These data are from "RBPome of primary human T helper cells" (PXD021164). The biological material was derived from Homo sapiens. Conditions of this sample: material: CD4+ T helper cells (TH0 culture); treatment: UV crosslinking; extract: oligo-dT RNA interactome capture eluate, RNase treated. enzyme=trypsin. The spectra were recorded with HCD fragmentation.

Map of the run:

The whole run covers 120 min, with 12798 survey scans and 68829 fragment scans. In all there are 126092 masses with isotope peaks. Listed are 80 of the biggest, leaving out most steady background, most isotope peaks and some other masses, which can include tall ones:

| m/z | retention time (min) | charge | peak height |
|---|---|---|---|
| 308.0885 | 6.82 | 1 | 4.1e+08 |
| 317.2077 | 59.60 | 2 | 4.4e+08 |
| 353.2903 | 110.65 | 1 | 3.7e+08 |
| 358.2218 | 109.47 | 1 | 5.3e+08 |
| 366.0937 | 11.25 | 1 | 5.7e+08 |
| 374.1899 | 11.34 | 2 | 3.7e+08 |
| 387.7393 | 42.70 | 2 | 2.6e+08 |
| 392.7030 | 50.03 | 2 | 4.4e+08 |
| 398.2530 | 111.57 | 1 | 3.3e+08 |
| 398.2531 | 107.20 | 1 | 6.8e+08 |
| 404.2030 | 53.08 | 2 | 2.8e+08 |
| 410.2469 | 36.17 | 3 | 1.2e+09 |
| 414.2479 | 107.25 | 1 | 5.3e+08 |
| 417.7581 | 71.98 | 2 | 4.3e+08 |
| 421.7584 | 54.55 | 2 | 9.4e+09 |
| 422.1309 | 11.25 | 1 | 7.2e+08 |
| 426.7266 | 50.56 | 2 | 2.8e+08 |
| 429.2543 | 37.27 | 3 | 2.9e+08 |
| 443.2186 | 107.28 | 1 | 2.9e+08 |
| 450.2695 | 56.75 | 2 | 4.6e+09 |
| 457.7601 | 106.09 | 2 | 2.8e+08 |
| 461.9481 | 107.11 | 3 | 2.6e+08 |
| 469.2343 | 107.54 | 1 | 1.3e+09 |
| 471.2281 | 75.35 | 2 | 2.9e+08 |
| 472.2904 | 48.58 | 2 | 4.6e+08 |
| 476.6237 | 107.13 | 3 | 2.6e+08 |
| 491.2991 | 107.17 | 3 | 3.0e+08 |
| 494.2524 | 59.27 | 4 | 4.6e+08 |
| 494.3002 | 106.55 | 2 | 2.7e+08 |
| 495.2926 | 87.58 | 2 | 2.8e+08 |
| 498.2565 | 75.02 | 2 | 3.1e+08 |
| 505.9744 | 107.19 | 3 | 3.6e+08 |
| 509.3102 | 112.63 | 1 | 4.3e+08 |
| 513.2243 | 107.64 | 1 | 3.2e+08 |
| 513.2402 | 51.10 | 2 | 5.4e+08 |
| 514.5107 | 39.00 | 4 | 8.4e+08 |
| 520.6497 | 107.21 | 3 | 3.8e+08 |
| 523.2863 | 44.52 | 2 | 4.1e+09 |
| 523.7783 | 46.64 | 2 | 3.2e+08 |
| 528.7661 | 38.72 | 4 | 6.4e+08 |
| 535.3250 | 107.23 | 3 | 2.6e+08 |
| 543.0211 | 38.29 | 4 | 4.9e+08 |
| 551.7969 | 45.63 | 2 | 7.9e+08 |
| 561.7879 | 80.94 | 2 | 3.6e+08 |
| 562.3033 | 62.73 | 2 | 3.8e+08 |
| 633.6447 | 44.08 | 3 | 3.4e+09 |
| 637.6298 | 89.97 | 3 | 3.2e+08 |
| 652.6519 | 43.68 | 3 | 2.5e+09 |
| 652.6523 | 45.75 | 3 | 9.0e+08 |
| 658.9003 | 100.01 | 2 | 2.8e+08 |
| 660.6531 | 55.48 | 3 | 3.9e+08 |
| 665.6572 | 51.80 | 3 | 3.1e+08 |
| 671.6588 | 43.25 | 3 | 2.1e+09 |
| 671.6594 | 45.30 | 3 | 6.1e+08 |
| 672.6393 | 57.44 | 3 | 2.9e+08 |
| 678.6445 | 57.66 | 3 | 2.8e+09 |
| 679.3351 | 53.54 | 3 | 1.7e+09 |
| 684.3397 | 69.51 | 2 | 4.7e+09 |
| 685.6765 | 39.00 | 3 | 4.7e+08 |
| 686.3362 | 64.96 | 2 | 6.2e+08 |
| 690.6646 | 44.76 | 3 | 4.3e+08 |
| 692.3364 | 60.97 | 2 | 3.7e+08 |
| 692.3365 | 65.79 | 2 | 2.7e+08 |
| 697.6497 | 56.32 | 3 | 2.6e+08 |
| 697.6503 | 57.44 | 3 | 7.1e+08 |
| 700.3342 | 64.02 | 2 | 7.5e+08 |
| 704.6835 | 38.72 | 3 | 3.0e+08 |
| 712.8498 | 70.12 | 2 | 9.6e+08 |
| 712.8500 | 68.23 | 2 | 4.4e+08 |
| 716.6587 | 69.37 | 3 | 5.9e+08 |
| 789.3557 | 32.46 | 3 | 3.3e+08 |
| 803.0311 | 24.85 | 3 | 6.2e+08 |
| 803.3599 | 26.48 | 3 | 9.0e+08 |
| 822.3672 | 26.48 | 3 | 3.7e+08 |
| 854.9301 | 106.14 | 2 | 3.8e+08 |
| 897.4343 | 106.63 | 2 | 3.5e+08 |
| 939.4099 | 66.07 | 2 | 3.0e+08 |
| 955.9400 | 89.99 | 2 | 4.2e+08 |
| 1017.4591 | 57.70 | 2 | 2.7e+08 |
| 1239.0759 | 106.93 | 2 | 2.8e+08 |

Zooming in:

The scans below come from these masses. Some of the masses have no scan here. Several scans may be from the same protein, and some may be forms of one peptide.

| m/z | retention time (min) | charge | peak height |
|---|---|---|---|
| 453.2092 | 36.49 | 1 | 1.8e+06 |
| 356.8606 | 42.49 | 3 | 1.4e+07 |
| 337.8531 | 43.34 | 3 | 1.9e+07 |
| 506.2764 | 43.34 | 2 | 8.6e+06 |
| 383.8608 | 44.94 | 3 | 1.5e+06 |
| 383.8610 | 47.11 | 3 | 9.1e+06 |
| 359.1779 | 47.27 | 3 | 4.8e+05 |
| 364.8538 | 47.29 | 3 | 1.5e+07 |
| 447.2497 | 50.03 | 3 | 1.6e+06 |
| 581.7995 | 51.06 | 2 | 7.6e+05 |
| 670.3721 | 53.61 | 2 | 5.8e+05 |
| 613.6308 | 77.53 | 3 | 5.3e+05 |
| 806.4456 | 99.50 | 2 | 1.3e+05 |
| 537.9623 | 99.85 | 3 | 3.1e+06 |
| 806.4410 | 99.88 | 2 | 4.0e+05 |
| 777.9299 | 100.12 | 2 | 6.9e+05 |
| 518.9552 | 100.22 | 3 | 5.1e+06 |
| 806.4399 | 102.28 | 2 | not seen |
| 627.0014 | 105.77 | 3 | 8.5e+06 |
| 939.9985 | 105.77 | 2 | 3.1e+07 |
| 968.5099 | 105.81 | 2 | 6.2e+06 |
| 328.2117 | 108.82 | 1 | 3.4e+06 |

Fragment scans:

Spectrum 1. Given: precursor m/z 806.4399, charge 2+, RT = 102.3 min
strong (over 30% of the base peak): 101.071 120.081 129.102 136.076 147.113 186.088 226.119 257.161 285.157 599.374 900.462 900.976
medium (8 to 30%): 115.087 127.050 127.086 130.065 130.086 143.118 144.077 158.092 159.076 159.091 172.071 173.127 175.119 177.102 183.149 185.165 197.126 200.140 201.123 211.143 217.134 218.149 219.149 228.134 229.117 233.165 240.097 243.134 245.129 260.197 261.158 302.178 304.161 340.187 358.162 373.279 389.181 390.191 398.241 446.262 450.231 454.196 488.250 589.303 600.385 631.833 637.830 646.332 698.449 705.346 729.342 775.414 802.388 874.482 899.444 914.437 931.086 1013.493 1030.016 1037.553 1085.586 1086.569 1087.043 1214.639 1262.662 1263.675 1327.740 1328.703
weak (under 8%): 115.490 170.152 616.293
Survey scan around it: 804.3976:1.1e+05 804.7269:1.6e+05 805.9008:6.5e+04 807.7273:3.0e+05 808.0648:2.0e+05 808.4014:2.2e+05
Peaks accounted for: {"y1-H2O": 129.102, "y1-NH3": 130.086, "Y immonium": 136.076, "a1": 144.077, "y1": 147.113, "b1": 172.071, "a2": 257.161, "y2": 260.197, "b2": 285.157, "internal-PEL": 340.187, "y3": 373.279, "b3": 398.241, "y5": 599.374, "y6": 698.449, "b7": 914.437, "b8": 1013.493, "y9": 1085.586, "y10": 1214.639, "y11": 1327.740}
Rank 1: (+57.02)-NLLESYHVPELIK
ID confidence: 90%
Next best: none
Source protein: Leucine-rich PPR motif-containing protein, mitochondrial (LRPPRC, P42704)

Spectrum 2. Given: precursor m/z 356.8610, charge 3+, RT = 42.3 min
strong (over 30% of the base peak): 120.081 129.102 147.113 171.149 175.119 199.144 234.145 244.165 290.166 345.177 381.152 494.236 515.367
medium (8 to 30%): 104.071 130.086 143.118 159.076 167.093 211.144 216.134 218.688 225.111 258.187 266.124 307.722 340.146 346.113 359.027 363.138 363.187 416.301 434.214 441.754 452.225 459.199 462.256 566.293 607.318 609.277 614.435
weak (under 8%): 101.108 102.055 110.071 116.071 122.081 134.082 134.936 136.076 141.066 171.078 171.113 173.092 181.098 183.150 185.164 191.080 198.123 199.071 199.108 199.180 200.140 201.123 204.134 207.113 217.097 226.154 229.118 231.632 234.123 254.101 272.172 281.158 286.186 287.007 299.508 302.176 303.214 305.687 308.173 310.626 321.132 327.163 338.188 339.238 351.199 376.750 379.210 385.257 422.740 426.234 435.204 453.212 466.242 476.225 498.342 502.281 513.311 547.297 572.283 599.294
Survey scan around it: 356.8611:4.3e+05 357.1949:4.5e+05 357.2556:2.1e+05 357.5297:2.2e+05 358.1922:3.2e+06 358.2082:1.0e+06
Peaks accounted for: {"K immonium": 101.108, "E immonium": 102.055, "H immonium": 110.071, "y1-H2O": 129.102, "y1-NH3": 130.086, "y1": 147.113, "a2": 159.076, "y3-H2O²⁺": 173.092, "b3²⁺": 191.080, "y2-H2O": 216.134, "y4²⁺": 231.632, "y2": 234.145, "y3-H2O": 345.177, "b3-H2O": 363.138, "y3": 363.187, "internal-AH(+57.02)L": 379.210, "b3": 381.152, "y7²⁺": 441.754, "y4": 462.256, "a4": 466.242, "b4-H2O": 476.225, "b4": 494.236, "b5": 607.318}
Rank 1: DAH(+57.02)LLVESK
ID confidence: 65%
Next best: (+57.02)-DAHLLVESK, probability 5%
Source protein: Leucine-rich PPR motif-containing protein, mitochondrial (LRPPRC, P42704), if the peptide is right

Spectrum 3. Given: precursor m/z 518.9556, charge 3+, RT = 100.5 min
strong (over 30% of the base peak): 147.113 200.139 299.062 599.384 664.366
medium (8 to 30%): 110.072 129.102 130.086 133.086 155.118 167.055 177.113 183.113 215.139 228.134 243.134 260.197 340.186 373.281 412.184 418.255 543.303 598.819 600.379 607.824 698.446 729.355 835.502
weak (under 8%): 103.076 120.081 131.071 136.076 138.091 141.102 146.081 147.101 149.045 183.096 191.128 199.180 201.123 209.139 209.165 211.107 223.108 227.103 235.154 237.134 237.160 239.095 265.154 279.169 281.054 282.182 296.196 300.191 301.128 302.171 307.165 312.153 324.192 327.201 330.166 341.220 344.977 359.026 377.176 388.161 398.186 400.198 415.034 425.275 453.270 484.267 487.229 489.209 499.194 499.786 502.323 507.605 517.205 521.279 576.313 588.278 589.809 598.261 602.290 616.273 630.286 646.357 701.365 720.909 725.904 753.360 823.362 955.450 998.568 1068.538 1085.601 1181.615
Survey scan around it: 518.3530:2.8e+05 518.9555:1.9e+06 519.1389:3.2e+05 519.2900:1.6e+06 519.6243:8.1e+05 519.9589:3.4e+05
Against scan 1, the neutral mass is about 57.02 Da lighter. Recurring here: scan 1's y1, y2, y3, y6 and y9. Shifted by that mass: scan 1's b2 to 228.134, b3 to 341.220.
Peaks accounted for: {"H immonium": 110.072, "y1-H2O": 129.102, "y1-NH3": 130.086, "Y immonium": 136.076, "y1": 147.113, "a2": 200.139, "internal-HV-CO": 209.139, "b2-NH3": 211.107, "internal-LE-CO": 215.139, "internal-PE": 227.103, "b2": 228.134, "internal-HV": 237.134, "internal-LE": 243.134, "y2": 260.197, "y5²⁺": 300.191, "internal-YH": 301.128, "internal-LES-H2O": 312.153, "b3-NH3": 324.192, "internal-LES": 330.166, "internal-PEL": 340.186, "b3": 341.220, "y3": 373.281, "internal-SYH": 388.161, "internal-YHV": 400.198, "y7²⁺": 418.255, "internal-PELI": 453.270, "internal-SYHV": 487.229, "y8²⁺": 499.786, "y4": 502.323, "internal-ESYH": 517.205, "y9²⁺": 543.303, "y10-H2O²⁺": 598.819, "y10²⁺": 607.824, "y11²⁺": 664.366, "y6": 698.446, "y12²⁺": 720.909, "y7": 835.502, "y8": 998.568, "y9": 1085.601}
Rank 1: NLLESYHVPELIK
ID confidence: 99%
Next best: none
Source protein: Leucine-rich PPR motif-containing protein, mitochondrial (LRPPRC, P42704)

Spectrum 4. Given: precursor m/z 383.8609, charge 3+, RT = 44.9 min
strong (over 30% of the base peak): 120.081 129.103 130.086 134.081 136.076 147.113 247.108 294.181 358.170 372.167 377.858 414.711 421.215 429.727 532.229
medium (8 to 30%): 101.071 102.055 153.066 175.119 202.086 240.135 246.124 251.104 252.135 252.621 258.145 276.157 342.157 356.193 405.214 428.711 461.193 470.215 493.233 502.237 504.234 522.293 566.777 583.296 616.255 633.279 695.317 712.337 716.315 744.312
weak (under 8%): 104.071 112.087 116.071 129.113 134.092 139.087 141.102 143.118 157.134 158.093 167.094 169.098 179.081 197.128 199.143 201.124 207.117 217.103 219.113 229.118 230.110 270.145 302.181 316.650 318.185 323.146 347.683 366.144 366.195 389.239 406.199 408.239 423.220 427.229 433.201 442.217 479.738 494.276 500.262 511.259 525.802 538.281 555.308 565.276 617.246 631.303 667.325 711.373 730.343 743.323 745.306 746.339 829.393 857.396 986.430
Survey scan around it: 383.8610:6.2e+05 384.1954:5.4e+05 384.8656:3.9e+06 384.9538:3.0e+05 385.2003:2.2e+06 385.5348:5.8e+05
Peaks accounted for: {"a1": 101.071, "E immonium": 102.055, "F immonium": 120.081, "y1-H2O": 129.103, "y1-NH3": 130.086, "Y immonium": 136.076, "y1": 147.113, "y2-H2O": 258.145, "y2": 276.157, "internal-H(+57.02)Q": 323.146, "internal-FH(+57.02)": 342.157, "y5-NH3²⁺": 347.683, "y5²⁺": 356.193, "b5-H2O²⁺": 372.167, "precursor-H2O³⁺": 377.858, "y3": 389.239, "y6-NH3²⁺": 421.215, "b6-H2O²⁺": 428.711, "y6²⁺": 429.727, "internal-FH(+57.02)Q": 470.215, "b7-H2O²⁺": 493.233, "b7²⁺": 502.237, "y7²⁺": 511.259, "internal-H(+57.02)QLE": 565.276, "internal-FH(+57.02)QL": 583.296, "b4-NH3": 616.255, "b4": 633.279, "y5": 711.373, "b5-H2O": 743.323, "b5-NH3": 744.312, "b6-NH3": 857.396, "b7-NH3": 986.430}
Rank 1: QYFH(+57.02)QLEK
ID confidence: 90%
Next best: none
Source protein: Leucine-rich PPR motif-containing protein, mitochondrial (LRPPRC, P42704)

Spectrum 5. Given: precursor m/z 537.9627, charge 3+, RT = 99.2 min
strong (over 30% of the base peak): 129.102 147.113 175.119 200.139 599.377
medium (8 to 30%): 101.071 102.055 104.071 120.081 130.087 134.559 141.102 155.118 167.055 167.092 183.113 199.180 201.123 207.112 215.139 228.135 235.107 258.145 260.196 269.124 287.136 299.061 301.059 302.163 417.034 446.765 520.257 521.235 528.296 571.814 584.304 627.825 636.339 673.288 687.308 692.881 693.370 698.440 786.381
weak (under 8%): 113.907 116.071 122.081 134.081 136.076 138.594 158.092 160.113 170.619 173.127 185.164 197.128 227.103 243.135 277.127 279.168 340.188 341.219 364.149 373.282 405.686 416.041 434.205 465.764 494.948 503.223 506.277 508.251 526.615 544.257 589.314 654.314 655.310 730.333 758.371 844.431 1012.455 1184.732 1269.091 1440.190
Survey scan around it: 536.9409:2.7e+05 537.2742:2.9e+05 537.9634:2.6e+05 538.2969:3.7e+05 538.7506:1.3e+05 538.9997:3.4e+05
The same neutral mass as scan 1, at another charge, but 3 min earlier. A modification may sit on another residue here, which would move the fragments between the two sites. Recurring here: that scan's y1, y2, y3, y5 and y6.
Peaks accounted for: {"E immonium": 102.055, "y1-H2O": 129.102, "y1-NH3": 130.087, "Y immonium": 136.076, "y1": 147.113, "a2": 200.139, "b2": 228.135, "y2": 260.196, "internal-PEL": 340.188, "b3": 341.219, "y3": 373.282, "y7²⁺": 446.765, "y8²⁺": 528.296, "y9²⁺": 571.814, "y5": 599.377, "y10-NH3²⁺": 627.825, "y10²⁺": 636.339, "y11²⁺": 692.881, "y6": 698.440}
Rank 1: NLLESYH(+57.02)VPELIK
ID confidence: 90%
Next best: none
Source protein: Leucine-rich PPR motif-containing protein, mitochondrial (LRPPRC, P42704)

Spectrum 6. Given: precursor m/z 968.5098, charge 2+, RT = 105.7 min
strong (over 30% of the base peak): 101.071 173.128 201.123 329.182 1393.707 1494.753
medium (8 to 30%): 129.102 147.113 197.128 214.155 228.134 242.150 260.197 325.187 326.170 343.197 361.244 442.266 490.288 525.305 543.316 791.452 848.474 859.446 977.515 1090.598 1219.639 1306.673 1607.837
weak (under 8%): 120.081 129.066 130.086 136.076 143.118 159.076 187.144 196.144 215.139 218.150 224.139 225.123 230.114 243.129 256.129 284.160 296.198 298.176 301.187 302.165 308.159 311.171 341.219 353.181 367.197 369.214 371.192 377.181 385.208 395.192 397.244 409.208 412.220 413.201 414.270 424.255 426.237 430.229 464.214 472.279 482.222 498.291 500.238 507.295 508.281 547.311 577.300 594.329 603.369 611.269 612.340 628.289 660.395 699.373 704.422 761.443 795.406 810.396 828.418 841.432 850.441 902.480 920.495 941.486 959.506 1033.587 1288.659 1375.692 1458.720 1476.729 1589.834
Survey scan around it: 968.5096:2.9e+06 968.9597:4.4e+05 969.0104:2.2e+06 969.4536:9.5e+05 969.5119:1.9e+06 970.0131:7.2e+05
Peaks accounted for: {"Q immonium": 101.071, "y1-H2O": 129.102, "y1-NH3": 130.086, "y1": 147.113, "a2": 173.128, "internal-LT-CO": 187.144, "internal-LT-H2O": 197.128, "b2": 201.123, "internal-QL-CO": 214.155, "internal-LT": 215.139, "internal-VQ": 228.134, "internal-QL": 242.150, "y2": 260.197, "a3": 301.187, "b3-H2O": 311.171, "internal-QLT-H2O": 325.187, "b3": 329.182, "internal-VQL": 341.219, "internal-QLT": 343.197, "y3": 361.244, "a4": 414.270, "b4-H2O": 424.255, "internal-QLTS": 430.229, "b4": 442.266, "y4-H2O": 472.279, "y4": 490.288, "b5-H2O": 525.305, "b5": 543.316, "y5": 603.369, "b6-H2O": 612.340, "b7-H2O": 699.373, "y6": 704.422, "y7": 791.452, "b8-H2O": 828.418, "y15-H2O²⁺": 859.446, "b9-H2O": 941.486, "b9": 959.506, "y8": 977.515, "y9": 1090.598, "y10": 1219.639, "y11-H2O": 1288.659, "y11": 1306.673, "y12-H2O": 1375.692, "y12": 1393.707, "y13-H2O": 1476.729, "y13": 1494.753, "y14-H2O": 1589.834, "y14": 1607.837}
Rank 1: TVQLTSSELE(+57.02)STLETLK
ID confidence: 70%
Next best: none
Source protein: Leucine-rich PPR motif-containing protein, mitochondrial (LRPPRC, P42704), if the peptide is right

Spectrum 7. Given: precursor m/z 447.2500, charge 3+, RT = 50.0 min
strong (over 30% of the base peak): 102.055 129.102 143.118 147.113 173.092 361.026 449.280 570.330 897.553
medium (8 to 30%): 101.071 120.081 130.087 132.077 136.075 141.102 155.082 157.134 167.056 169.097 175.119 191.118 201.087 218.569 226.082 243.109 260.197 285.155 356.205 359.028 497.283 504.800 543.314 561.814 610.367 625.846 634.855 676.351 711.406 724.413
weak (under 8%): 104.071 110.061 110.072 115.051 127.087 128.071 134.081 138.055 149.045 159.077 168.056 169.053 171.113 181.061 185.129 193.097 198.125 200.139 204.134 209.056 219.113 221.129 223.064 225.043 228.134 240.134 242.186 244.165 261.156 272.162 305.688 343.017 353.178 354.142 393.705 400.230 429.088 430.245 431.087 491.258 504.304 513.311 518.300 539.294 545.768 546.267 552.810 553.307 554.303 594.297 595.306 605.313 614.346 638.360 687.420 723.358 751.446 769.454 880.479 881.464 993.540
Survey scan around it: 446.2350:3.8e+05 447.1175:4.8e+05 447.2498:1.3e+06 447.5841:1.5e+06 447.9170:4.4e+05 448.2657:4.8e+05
Peaks accounted for: {"Q immonium": 101.071, "E immonium": 102.055, "y1-H2O": 129.102, "y1-NH3": 130.087, "y1": 147.113, "a2": 173.092, "b2": 201.087, "y2-H2O": 242.186, "y2": 260.197, "y7²⁺": 449.280, "y8-H2O²⁺": 504.304, "y8-NH3²⁺": 504.800, "y8²⁺": 513.311, "internal-PIRD(+57.02)": 539.294, "y9-NH3²⁺": 561.814, "y9²⁺": 570.330, "y10-H2O²⁺": 625.846, "y10²⁺": 634.855, "internal-PIRD(+57.02)V": 638.360, "y5": 687.420, "internal-PIRD(+57.02)VL": 751.446, "y7": 897.553}
Rank 1: AENQPIRD(+57.02)VLK
ID confidence: 70%
Next best: none
Source protein: Leucine-rich PPR motif-containing protein, mitochondrial (LRPPRC, P42704), if the peptide is right

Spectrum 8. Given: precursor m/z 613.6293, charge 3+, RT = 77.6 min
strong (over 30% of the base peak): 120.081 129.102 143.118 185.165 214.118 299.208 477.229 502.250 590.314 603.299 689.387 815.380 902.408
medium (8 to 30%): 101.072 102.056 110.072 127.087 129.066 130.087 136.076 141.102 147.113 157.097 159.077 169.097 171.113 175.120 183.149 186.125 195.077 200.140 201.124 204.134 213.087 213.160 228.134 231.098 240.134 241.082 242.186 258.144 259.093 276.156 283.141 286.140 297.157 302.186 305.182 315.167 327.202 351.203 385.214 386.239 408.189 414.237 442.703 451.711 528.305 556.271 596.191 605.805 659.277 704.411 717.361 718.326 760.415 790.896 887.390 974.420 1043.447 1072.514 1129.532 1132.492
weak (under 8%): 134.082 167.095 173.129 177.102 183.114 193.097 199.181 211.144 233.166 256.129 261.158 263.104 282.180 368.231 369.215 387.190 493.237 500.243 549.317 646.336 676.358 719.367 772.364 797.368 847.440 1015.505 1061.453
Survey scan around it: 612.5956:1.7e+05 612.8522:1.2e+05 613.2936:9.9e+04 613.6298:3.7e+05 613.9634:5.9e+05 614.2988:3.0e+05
Peaks accounted for: {"a1": 102.056, "F immonium": 120.081, "y1-H2O": 129.102, "y1-NH3": 130.087, "y1": 147.113, "y2-H2O": 186.125, "y2": 204.134, "a2": 231.098, "internal-SAV-H2O": 240.134, "b2-H2O": 241.082, "internal-SAV": 258.144, "b2": 259.093, "y3": 305.182, "y4": 477.229, "internal-DRLD": 500.243, "y5": 590.314, "b5-H2O": 659.277, "y6": 689.387, "y13²⁺": 717.361, "y7": 760.415, "b6-H2O": 772.364, "y14²⁺": 790.896, "y8": 847.440, "b7-H2O": 887.390, "b8-H2O": 974.420, "b9-H2O": 1061.453, "b10-H2O": 1132.492}
Rank 1: EEFDRLDSSAVLD(+57.02)TGK
ID confidence: 90%
Next best: none
Source protein: Leucine-rich PPR motif-containing protein, mitochondrial (LRPPRC, P42704)

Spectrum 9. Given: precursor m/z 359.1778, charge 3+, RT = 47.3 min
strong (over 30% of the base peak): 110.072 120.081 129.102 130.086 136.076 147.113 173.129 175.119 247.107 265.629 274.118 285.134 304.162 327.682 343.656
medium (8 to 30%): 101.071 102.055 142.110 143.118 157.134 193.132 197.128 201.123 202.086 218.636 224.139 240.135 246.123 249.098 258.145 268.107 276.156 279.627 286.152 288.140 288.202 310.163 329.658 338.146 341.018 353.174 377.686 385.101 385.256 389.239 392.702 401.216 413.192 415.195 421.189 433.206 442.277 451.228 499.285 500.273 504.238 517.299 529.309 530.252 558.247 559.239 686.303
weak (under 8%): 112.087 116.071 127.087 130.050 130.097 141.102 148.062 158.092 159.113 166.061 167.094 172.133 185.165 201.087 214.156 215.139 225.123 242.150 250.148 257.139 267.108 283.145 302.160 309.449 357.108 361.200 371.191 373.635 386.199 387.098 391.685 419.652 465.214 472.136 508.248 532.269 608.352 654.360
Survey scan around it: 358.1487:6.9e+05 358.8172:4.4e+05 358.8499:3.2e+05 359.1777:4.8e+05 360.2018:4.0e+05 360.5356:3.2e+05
Relative to scan 4, this peptide measures about 74.05 Da lighter. Shared peaks include scan 4's y1, y2 and y3. Shifted by that mass, divided by the ion's charge: scan 4's b4 to 559.239, b7²⁺ to 465.214.
Peaks accounted for: {"Q immonium": 101.071, "E immonium": 102.055, "H immonium": 110.072, "F immonium": 120.081, "y1-H2O": 129.102, "y1-NH3": 130.086, "Y immonium": 136.076, "y1": 147.113, "a2": 247.107, "y4-H2O²⁺": 250.148, "y2-H2O": 258.145, "y2": 276.156, "y5²⁺": 327.682, "precursor-H2O³⁺": 353.174, "internal-QLE": 371.191, "y3": 389.239, "b6-H2O²⁺": 391.685, "y6-NH3²⁺": 392.702, "y6²⁺": 401.216, "internal-FHQ": 413.192, "b7²⁺": 465.214, "y4-H2O": 499.285, "y4-NH3": 500.273, "y4": 517.299, "b4": 559.239, "y5": 654.360}
Rank 1: (-17.03)-QYFHQLEK
ID confidence: 99%
Next best: none
Source protein: Leucine-rich PPR motif-containing protein, mitochondrial (LRPPRC, P42704)

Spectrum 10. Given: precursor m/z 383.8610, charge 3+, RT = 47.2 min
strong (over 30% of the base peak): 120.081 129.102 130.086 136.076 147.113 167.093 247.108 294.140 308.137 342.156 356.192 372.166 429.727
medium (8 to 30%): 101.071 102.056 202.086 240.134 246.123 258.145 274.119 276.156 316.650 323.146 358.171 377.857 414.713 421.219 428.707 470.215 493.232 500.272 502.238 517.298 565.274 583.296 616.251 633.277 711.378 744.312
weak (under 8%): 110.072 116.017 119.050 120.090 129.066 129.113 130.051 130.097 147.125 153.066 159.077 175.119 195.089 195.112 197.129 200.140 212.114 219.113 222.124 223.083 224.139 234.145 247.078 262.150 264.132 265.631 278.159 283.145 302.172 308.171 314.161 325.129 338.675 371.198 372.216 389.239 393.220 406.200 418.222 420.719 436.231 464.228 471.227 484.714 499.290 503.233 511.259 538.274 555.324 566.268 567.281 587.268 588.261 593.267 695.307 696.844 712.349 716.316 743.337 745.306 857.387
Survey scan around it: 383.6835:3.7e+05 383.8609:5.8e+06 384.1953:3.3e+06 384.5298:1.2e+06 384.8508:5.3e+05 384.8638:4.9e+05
The same precursor as scan 4, but 2 min later. The peaks in common include scan 4's b7²⁺, y1, y2, y3, y5, y5²⁺, y6²⁺ and y7²⁺.
Peaks accounted for: {"a1": 101.071, "E immonium": 102.056, "H immonium": 110.072, "F immonium": 120.081, "y1-H2O": 129.102, "y1-NH3": 130.086, "Y immonium": 136.076, "y1": 147.113, "y2-H2O": 258.145, "a2": 264.132, "b2-H2O": 274.119, "y2": 276.156, "b4-H2O²⁺": 308.137, "internal-FH(+57.02)-CO": 314.161, "internal-H(+57.02)Q": 323.146, "internal-FH(+57.02)": 342.156, "y5²⁺": 356.192, "b5-H2O²⁺": 372.166, "y3-NH3": 372.216, "precursor-H2O³⁺": 377.857, "y3": 389.239, "y6-H2O²⁺": 420.719, "b6-H2O²⁺": 428.707, "y6²⁺": 429.727, "internal-H(+57.02)QL": 436.231, "internal-FH(+57.02)Q": 470.215, "b7-H2O²⁺": 493.232, "y4-H2O": 499.290, "y4-NH3": 500.272, "b7²⁺": 502.238, "y7²⁺": 511.259, "y4": 517.298, "internal-H(+57.02)QLE": 565.274, "internal-FH(+57.02)QL": 583.296, "b4-NH3": 616.251, "b4": 633.277, "y5": 711.378, "b5-NH3": 744.312, "b6-NH3": 857.387}
Rank 1: QYFH(+57.02)QLEK
ID confidence: 90%
Next best: none
Source protein: Leucine-rich PPR motif-containing protein, mitochondrial (LRPPRC, P42704)

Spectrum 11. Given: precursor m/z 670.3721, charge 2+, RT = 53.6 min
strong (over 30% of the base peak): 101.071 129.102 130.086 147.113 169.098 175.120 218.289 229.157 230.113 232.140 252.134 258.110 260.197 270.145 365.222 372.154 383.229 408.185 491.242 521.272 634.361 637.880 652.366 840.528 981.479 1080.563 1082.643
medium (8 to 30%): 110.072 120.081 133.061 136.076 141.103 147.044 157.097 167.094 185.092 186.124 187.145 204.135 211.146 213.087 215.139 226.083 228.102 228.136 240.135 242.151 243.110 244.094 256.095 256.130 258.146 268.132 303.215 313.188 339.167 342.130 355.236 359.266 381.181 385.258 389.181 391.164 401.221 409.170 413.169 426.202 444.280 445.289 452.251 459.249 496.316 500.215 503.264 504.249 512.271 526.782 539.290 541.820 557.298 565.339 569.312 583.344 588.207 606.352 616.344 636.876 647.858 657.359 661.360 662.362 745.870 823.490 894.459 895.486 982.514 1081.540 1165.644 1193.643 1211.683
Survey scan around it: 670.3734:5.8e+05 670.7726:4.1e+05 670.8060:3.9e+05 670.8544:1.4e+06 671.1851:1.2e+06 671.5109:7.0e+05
Peaks accounted for: {"a1": 101.071, "y1-H2O": 129.102, "y1-NH3": 130.086, "y1": 147.113, "a2": 230.113, "b2": 258.110, "y2": 260.197, "y3": 359.266, "b3": 372.154, "b8²⁺": 491.242, "b4": 500.215, "y9²⁺": 541.820, "y10²⁺": 606.352, "precursor-H2O²⁺": 661.360, "y7-NH3": 823.490, "y7": 840.528, "b8": 981.479, "b9": 1080.563, "y9": 1082.643, "a10": 1165.644, "b10": 1193.643, "y10": 1211.683}
Rank 1: (+57.02)-AENQPIRDVLK
ID confidence: 85%
Next best: none
Source protein: Leucine-rich PPR motif-containing protein, mitochondrial (LRPPRC, P42704)

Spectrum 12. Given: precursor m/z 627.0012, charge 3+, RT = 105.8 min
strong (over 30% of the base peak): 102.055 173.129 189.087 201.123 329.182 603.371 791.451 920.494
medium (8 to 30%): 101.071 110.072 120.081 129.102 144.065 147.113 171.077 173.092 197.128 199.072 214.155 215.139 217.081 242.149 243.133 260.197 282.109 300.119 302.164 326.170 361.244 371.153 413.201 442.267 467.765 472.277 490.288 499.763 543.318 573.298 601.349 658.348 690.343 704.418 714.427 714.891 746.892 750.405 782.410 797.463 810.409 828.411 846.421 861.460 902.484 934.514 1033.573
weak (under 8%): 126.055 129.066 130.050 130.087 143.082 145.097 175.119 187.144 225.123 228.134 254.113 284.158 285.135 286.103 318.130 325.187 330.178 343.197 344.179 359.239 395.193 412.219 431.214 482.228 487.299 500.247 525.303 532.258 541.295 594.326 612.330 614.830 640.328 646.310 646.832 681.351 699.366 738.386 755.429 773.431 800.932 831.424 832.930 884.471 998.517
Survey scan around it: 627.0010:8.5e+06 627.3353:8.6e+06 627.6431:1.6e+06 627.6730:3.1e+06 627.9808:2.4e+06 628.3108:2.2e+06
Peaks accounted for: {"Q immonium": 101.071, "E immonium": 102.055, "y1-H2O": 129.102, "y1-NH3": 130.087, "y1": 147.113, "internal-TS-H2O": 171.077, "a2": 173.129, "internal-LT-CO": 187.144, "internal-TS": 189.087, "internal-LT-H2O": 197.128, "b2": 201.123, "internal-QL-CO": 214.155, "internal-LT": 215.139, "internal-EL-H2O": 225.123, "internal-VQ": 228.134, "internal-QL": 242.149, "internal-EL": 243.133, "y2": 260.197, "internal-QLT-H2O": 325.187, "internal-TLE-H2O": 326.170, "b3": 329.182, "internal-QLT": 343.197, "internal-TLE": 344.179, "y3": 361.244, "internal-LEST": 431.214, "b4": 442.267, "y4-H2O": 472.277, "y4": 490.288, "b5-H2O": 525.303, "b5": 543.318, "y10-NH3²⁺": 573.298, "y5": 603.371, "b6-H2O": 612.330, "b7-H2O": 699.366, "y6": 704.418, "y7": 791.451, "b8-H2O": 828.411, "y15-NH3²⁺": 831.424, "b8": 846.421, "y8-H2O": 902.484, "y8": 920.494, "y9": 1033.573}
Rank 1: TVQLTSSELESTLETLK
ID confidence: 99%
Next best: none
Source protein: Leucine-rich PPR motif-containing protein, mitochondrial (LRPPRC, P42704)
Looks chimeric with: DTTALSFFHM(+15.99)LNGAALR/3 at m/z 627.65, with y1 175.119, b2 217.081, b3 318.130, y3 359.239, y5 487.299, y7 714.427, y8 861.460, y9 998.517

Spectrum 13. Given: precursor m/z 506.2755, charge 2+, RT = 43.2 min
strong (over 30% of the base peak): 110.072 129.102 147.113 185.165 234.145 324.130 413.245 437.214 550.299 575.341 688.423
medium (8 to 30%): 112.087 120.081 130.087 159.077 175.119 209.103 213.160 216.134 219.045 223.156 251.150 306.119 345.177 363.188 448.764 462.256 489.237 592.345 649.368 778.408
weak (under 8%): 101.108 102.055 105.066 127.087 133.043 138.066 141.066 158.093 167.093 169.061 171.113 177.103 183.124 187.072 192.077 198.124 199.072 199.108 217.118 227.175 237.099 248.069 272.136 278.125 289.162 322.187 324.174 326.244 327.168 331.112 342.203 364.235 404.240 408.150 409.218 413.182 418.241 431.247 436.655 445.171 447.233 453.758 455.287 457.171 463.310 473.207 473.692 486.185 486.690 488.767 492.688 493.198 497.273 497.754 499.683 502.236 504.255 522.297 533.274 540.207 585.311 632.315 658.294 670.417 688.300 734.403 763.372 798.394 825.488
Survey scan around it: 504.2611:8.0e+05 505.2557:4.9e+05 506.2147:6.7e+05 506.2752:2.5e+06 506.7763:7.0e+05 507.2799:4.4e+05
Peaks accounted for: {"K immonium": 101.108, "E immonium": 102.055, "H immonium": 110.072, "y1-H2O": 129.102, "y1-NH3": 130.087, "y1": 147.113, "a2": 159.077, "b2-H2O": 169.061, "internal-LV-CO": 185.165, "b2": 187.072, "internal-AH": 209.103, "internal-LV": 213.160, "y2-H2O": 216.134, "y2-NH3": 217.118, "internal-HL-CO": 223.156, "internal-LL": 227.175, "y2": 234.145, "internal-HL": 251.150, "b3-H2O": 306.119, "internal-AHL": 322.187, "b3": 324.130, "internal-LLV": 326.244, "internal-LVE": 342.203, "y3-H2O": 345.177, "y3": 363.188, "internal-HLL": 364.235, "y7-H2O²⁺": 404.240, "a4": 409.218, "y7²⁺": 413.245, "b4": 437.214, "y8²⁺": 448.764, "internal-LLVE": 455.287, "y4": 462.256, "precursor-H2O²⁺": 497.273, "b5": 550.299, "y5": 575.341, "b6": 649.368, "y6-H2O": 670.417, "y6": 688.423, "b7": 778.408, "y7": 825.488}
Rank 1: DAHLLVESK
ID confidence: 99%
Next best: none
Source protein: Leucine-rich PPR motif-containing protein, mitochondrial (LRPPRC, P42704)

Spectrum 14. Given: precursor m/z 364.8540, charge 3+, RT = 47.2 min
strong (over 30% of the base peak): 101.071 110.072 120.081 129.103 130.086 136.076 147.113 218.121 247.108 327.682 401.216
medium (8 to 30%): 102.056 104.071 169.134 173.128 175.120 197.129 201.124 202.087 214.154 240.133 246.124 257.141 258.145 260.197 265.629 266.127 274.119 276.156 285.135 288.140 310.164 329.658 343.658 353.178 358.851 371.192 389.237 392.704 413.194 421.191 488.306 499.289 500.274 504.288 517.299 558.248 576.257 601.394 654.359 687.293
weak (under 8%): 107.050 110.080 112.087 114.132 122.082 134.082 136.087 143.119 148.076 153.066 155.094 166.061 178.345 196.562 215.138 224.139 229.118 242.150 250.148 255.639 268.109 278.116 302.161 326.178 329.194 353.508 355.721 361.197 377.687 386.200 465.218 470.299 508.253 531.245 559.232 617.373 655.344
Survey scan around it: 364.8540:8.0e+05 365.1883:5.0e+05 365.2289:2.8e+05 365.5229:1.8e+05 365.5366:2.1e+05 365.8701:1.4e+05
Relative to scan 4, this peptide measures about 57.02 Da lighter. Recurring here: scan 4's y1, y2 and y3. Shifted by that mass, divided by the ion's charge: that scan's b4 to 576.257, y5 to 654.359, y5²⁺ to 327.682, y6²⁺ to 401.216.
Peaks accounted for: {"a1": 101.071, "E immonium": 102.056, "H immonium": 110.072, "F immonium": 120.081, "y1-H2O": 129.103, "y1-NH3": 130.086, "Y immonium": 136.076, "y1": 147.113, "internal-QL-CO": 214.154, "internal-QL": 242.150, "y4-H2O²⁺": 250.148, "internal-FH-CO": 257.141, "y2-H2O": 258.145, "internal-HQ": 266.127, "b2-H2O": 274.119, "y2": 276.156, "internal-FH": 285.135, "y5²⁺": 327.682, "b5-H2O²⁺": 343.658, "precursor-H2O³⁺": 358.851, "internal-QLE": 371.192, "y3": 389.237, "y6-NH3²⁺": 392.704, "y6²⁺": 401.216, "internal-FHQ": 413.194, "b3-H2O": 421.191, "y4-H2O": 499.289, "y4-NH3": 500.274, "internal-HQLE": 508.253, "y4": 517.299, "b4-H2O": 558.248, "b4-NH3": 559.232, "b4": 576.257, "y5": 654.359, "b5-NH3": 687.293}
Rank 1: QYFHQLEK
ID confidence: 99%
Next best: none
Source protein: Leucine-rich PPR motif-containing protein, mitochondrial (LRPPRC, P42704)

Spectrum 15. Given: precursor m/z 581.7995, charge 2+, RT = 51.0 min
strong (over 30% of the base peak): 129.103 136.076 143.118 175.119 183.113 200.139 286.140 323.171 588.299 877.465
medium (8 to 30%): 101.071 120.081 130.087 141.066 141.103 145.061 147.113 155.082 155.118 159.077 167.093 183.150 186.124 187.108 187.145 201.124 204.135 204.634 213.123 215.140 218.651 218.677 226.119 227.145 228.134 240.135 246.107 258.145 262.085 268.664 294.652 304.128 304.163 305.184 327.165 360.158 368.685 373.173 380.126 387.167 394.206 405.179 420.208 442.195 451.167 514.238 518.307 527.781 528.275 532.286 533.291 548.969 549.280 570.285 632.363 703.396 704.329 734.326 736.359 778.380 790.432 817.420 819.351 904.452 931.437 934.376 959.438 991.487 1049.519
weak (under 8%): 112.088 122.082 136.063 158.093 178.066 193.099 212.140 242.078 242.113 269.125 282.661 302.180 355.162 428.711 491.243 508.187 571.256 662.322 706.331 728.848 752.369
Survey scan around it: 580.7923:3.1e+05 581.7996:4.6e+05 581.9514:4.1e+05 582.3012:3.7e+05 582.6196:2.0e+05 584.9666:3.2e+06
Compared with scan 8, this peptide measures about 676.28 Da lighter. Shared peaks include that scan's y1, y2 and y3.
Peaks accounted for: {"y1-H2O": 129.103, "y1-NH3": 130.087, "y1": 147.113, "y2-H2O": 186.124, "y2-NH3": 187.108, "y2": 204.135, "a2": 258.145, "b2": 286.140, "y3": 305.184, "b3-H2O": 355.162, "b3": 373.173, "y4": 420.208, "b4-H2O": 442.195, "y5": 533.291, "y6": 632.363, "y7": 703.396, "y8": 790.432, "y9": 877.465, "y10": 1049.519}
Rank 1: LD(+57.02)SSAVLDTGK
ID confidence: 80%
Next best: (+57.02)-LDSSAVLDTGK, probability 10%
Source protein: Leucine-rich PPR motif-containing protein, mitochondrial (LRPPRC, P42704)

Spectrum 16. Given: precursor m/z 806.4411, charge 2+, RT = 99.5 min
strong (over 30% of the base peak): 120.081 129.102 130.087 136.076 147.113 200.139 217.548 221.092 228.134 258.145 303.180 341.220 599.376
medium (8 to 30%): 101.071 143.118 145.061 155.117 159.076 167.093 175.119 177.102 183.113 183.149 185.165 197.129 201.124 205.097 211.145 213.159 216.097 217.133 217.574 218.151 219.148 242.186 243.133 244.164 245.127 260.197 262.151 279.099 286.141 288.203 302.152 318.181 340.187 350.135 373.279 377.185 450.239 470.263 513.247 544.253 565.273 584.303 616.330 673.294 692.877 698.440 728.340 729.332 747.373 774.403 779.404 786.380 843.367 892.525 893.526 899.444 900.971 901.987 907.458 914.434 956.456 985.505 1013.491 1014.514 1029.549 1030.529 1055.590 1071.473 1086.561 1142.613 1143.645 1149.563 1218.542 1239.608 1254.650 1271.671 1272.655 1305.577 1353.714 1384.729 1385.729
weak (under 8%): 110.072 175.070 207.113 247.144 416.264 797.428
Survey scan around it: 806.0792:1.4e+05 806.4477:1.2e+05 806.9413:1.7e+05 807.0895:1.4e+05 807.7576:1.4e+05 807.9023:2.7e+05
The same neutral mass as scan 5, in a different charge state and at about the same time. Recurring here: that scan's b2, b3, y1, y2, y3, y5, y6 and y11²⁺.
Peaks accounted for: {"H immonium": 110.072, "y1-H2O": 129.102, "y1-NH3": 130.087, "Y immonium": 136.076, "y1": 147.113, "a2": 200.139, "b2": 228.134, "y2-H2O": 242.186, "y2": 260.197, "internal-PEL": 340.187, "b3": 341.220, "y3": 373.279, "b4": 470.263, "internal-SYH(+57.02)V": 544.253, "y5": 599.376, "y11²⁺": 692.877, "y6": 698.440, "precursor-H2O²⁺": 797.428, "y7": 892.525, "b7": 914.434, "a8": 985.505, "b8": 1013.491, "y8": 1055.590, "y9": 1142.613, "b10": 1239.608, "y10-NH3": 1254.650, "y10": 1271.671, "y11": 1384.729, "y11 iso1": 1385.729}
Rank 1: NLLESYH(+57.02)VPELIK
ID confidence: 90%
Next best: none
Source protein: Leucine-rich PPR motif-containing protein, mitochondrial (LRPPRC, P42704)

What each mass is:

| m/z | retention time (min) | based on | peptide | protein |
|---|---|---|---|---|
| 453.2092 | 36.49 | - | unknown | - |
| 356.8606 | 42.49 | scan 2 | DAH(+57.02)LLVESK (uncertain) | LRPPRC, if the peptide is right |
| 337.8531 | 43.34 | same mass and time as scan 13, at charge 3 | DAHLLVESK | LRPPRC |
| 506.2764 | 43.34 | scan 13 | DAHLLVESK | LRPPRC |
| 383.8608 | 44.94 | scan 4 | QYFH(+57.02)QLEK | LRPPRC |
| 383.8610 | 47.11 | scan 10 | QYFH(+57.02)QLEK | LRPPRC |
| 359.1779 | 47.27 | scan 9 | (-17.03)-QYFHQLEK | LRPPRC |
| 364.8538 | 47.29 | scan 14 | QYFHQLEK | LRPPRC |
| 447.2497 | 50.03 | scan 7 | AENQPIRD(+57.02)VLK (uncertain) | LRPPRC, if the peptide is right |
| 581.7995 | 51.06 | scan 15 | LD(+57.02)SSAVLDTGK (site uncertain) | LRPPRC |
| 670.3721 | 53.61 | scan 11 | (+57.02)-AENQPIRDVLK | LRPPRC |
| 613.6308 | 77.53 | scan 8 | EEFDRLDSSAVLD(+57.02)TGK | LRPPRC |
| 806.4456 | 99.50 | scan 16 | NLLESYH(+57.02)VPELIK | LRPPRC |
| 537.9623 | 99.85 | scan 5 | NLLESYH(+57.02)VPELIK | LRPPRC |
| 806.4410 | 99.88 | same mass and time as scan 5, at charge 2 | NLLESYH(+57.02)VPELIK | LRPPRC |
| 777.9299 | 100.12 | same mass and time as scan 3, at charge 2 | NLLESYHVPELIK | LRPPRC |
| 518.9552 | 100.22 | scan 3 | NLLESYHVPELIK | LRPPRC |
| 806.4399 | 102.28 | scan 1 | (+57.02)-NLLESYHVPELIK | LRPPRC |
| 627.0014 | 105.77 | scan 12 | TVQLTSSELESTLETLK | LRPPRC |
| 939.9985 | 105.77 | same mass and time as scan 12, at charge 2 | TVQLTSSELESTLETLK | LRPPRC |
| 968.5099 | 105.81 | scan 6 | TVQLTSSELE(+57.02)STLETLK (uncertain) | LRPPRC, if the peptide is right |
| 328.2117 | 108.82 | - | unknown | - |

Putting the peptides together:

- Scans 1, 3, 4, 5, 8, 9, 10, 11, 12, 13, 14, 15 and 16: 7 peptides of Leucine-rich PPR motif-containing protein, mitochondrial (LRPPRC, P42704). These scans cover residues 606-613, 628-649, 656-683 and 735-750 of its 1394 residues. Scans 2, 6 and 7 may belong here too.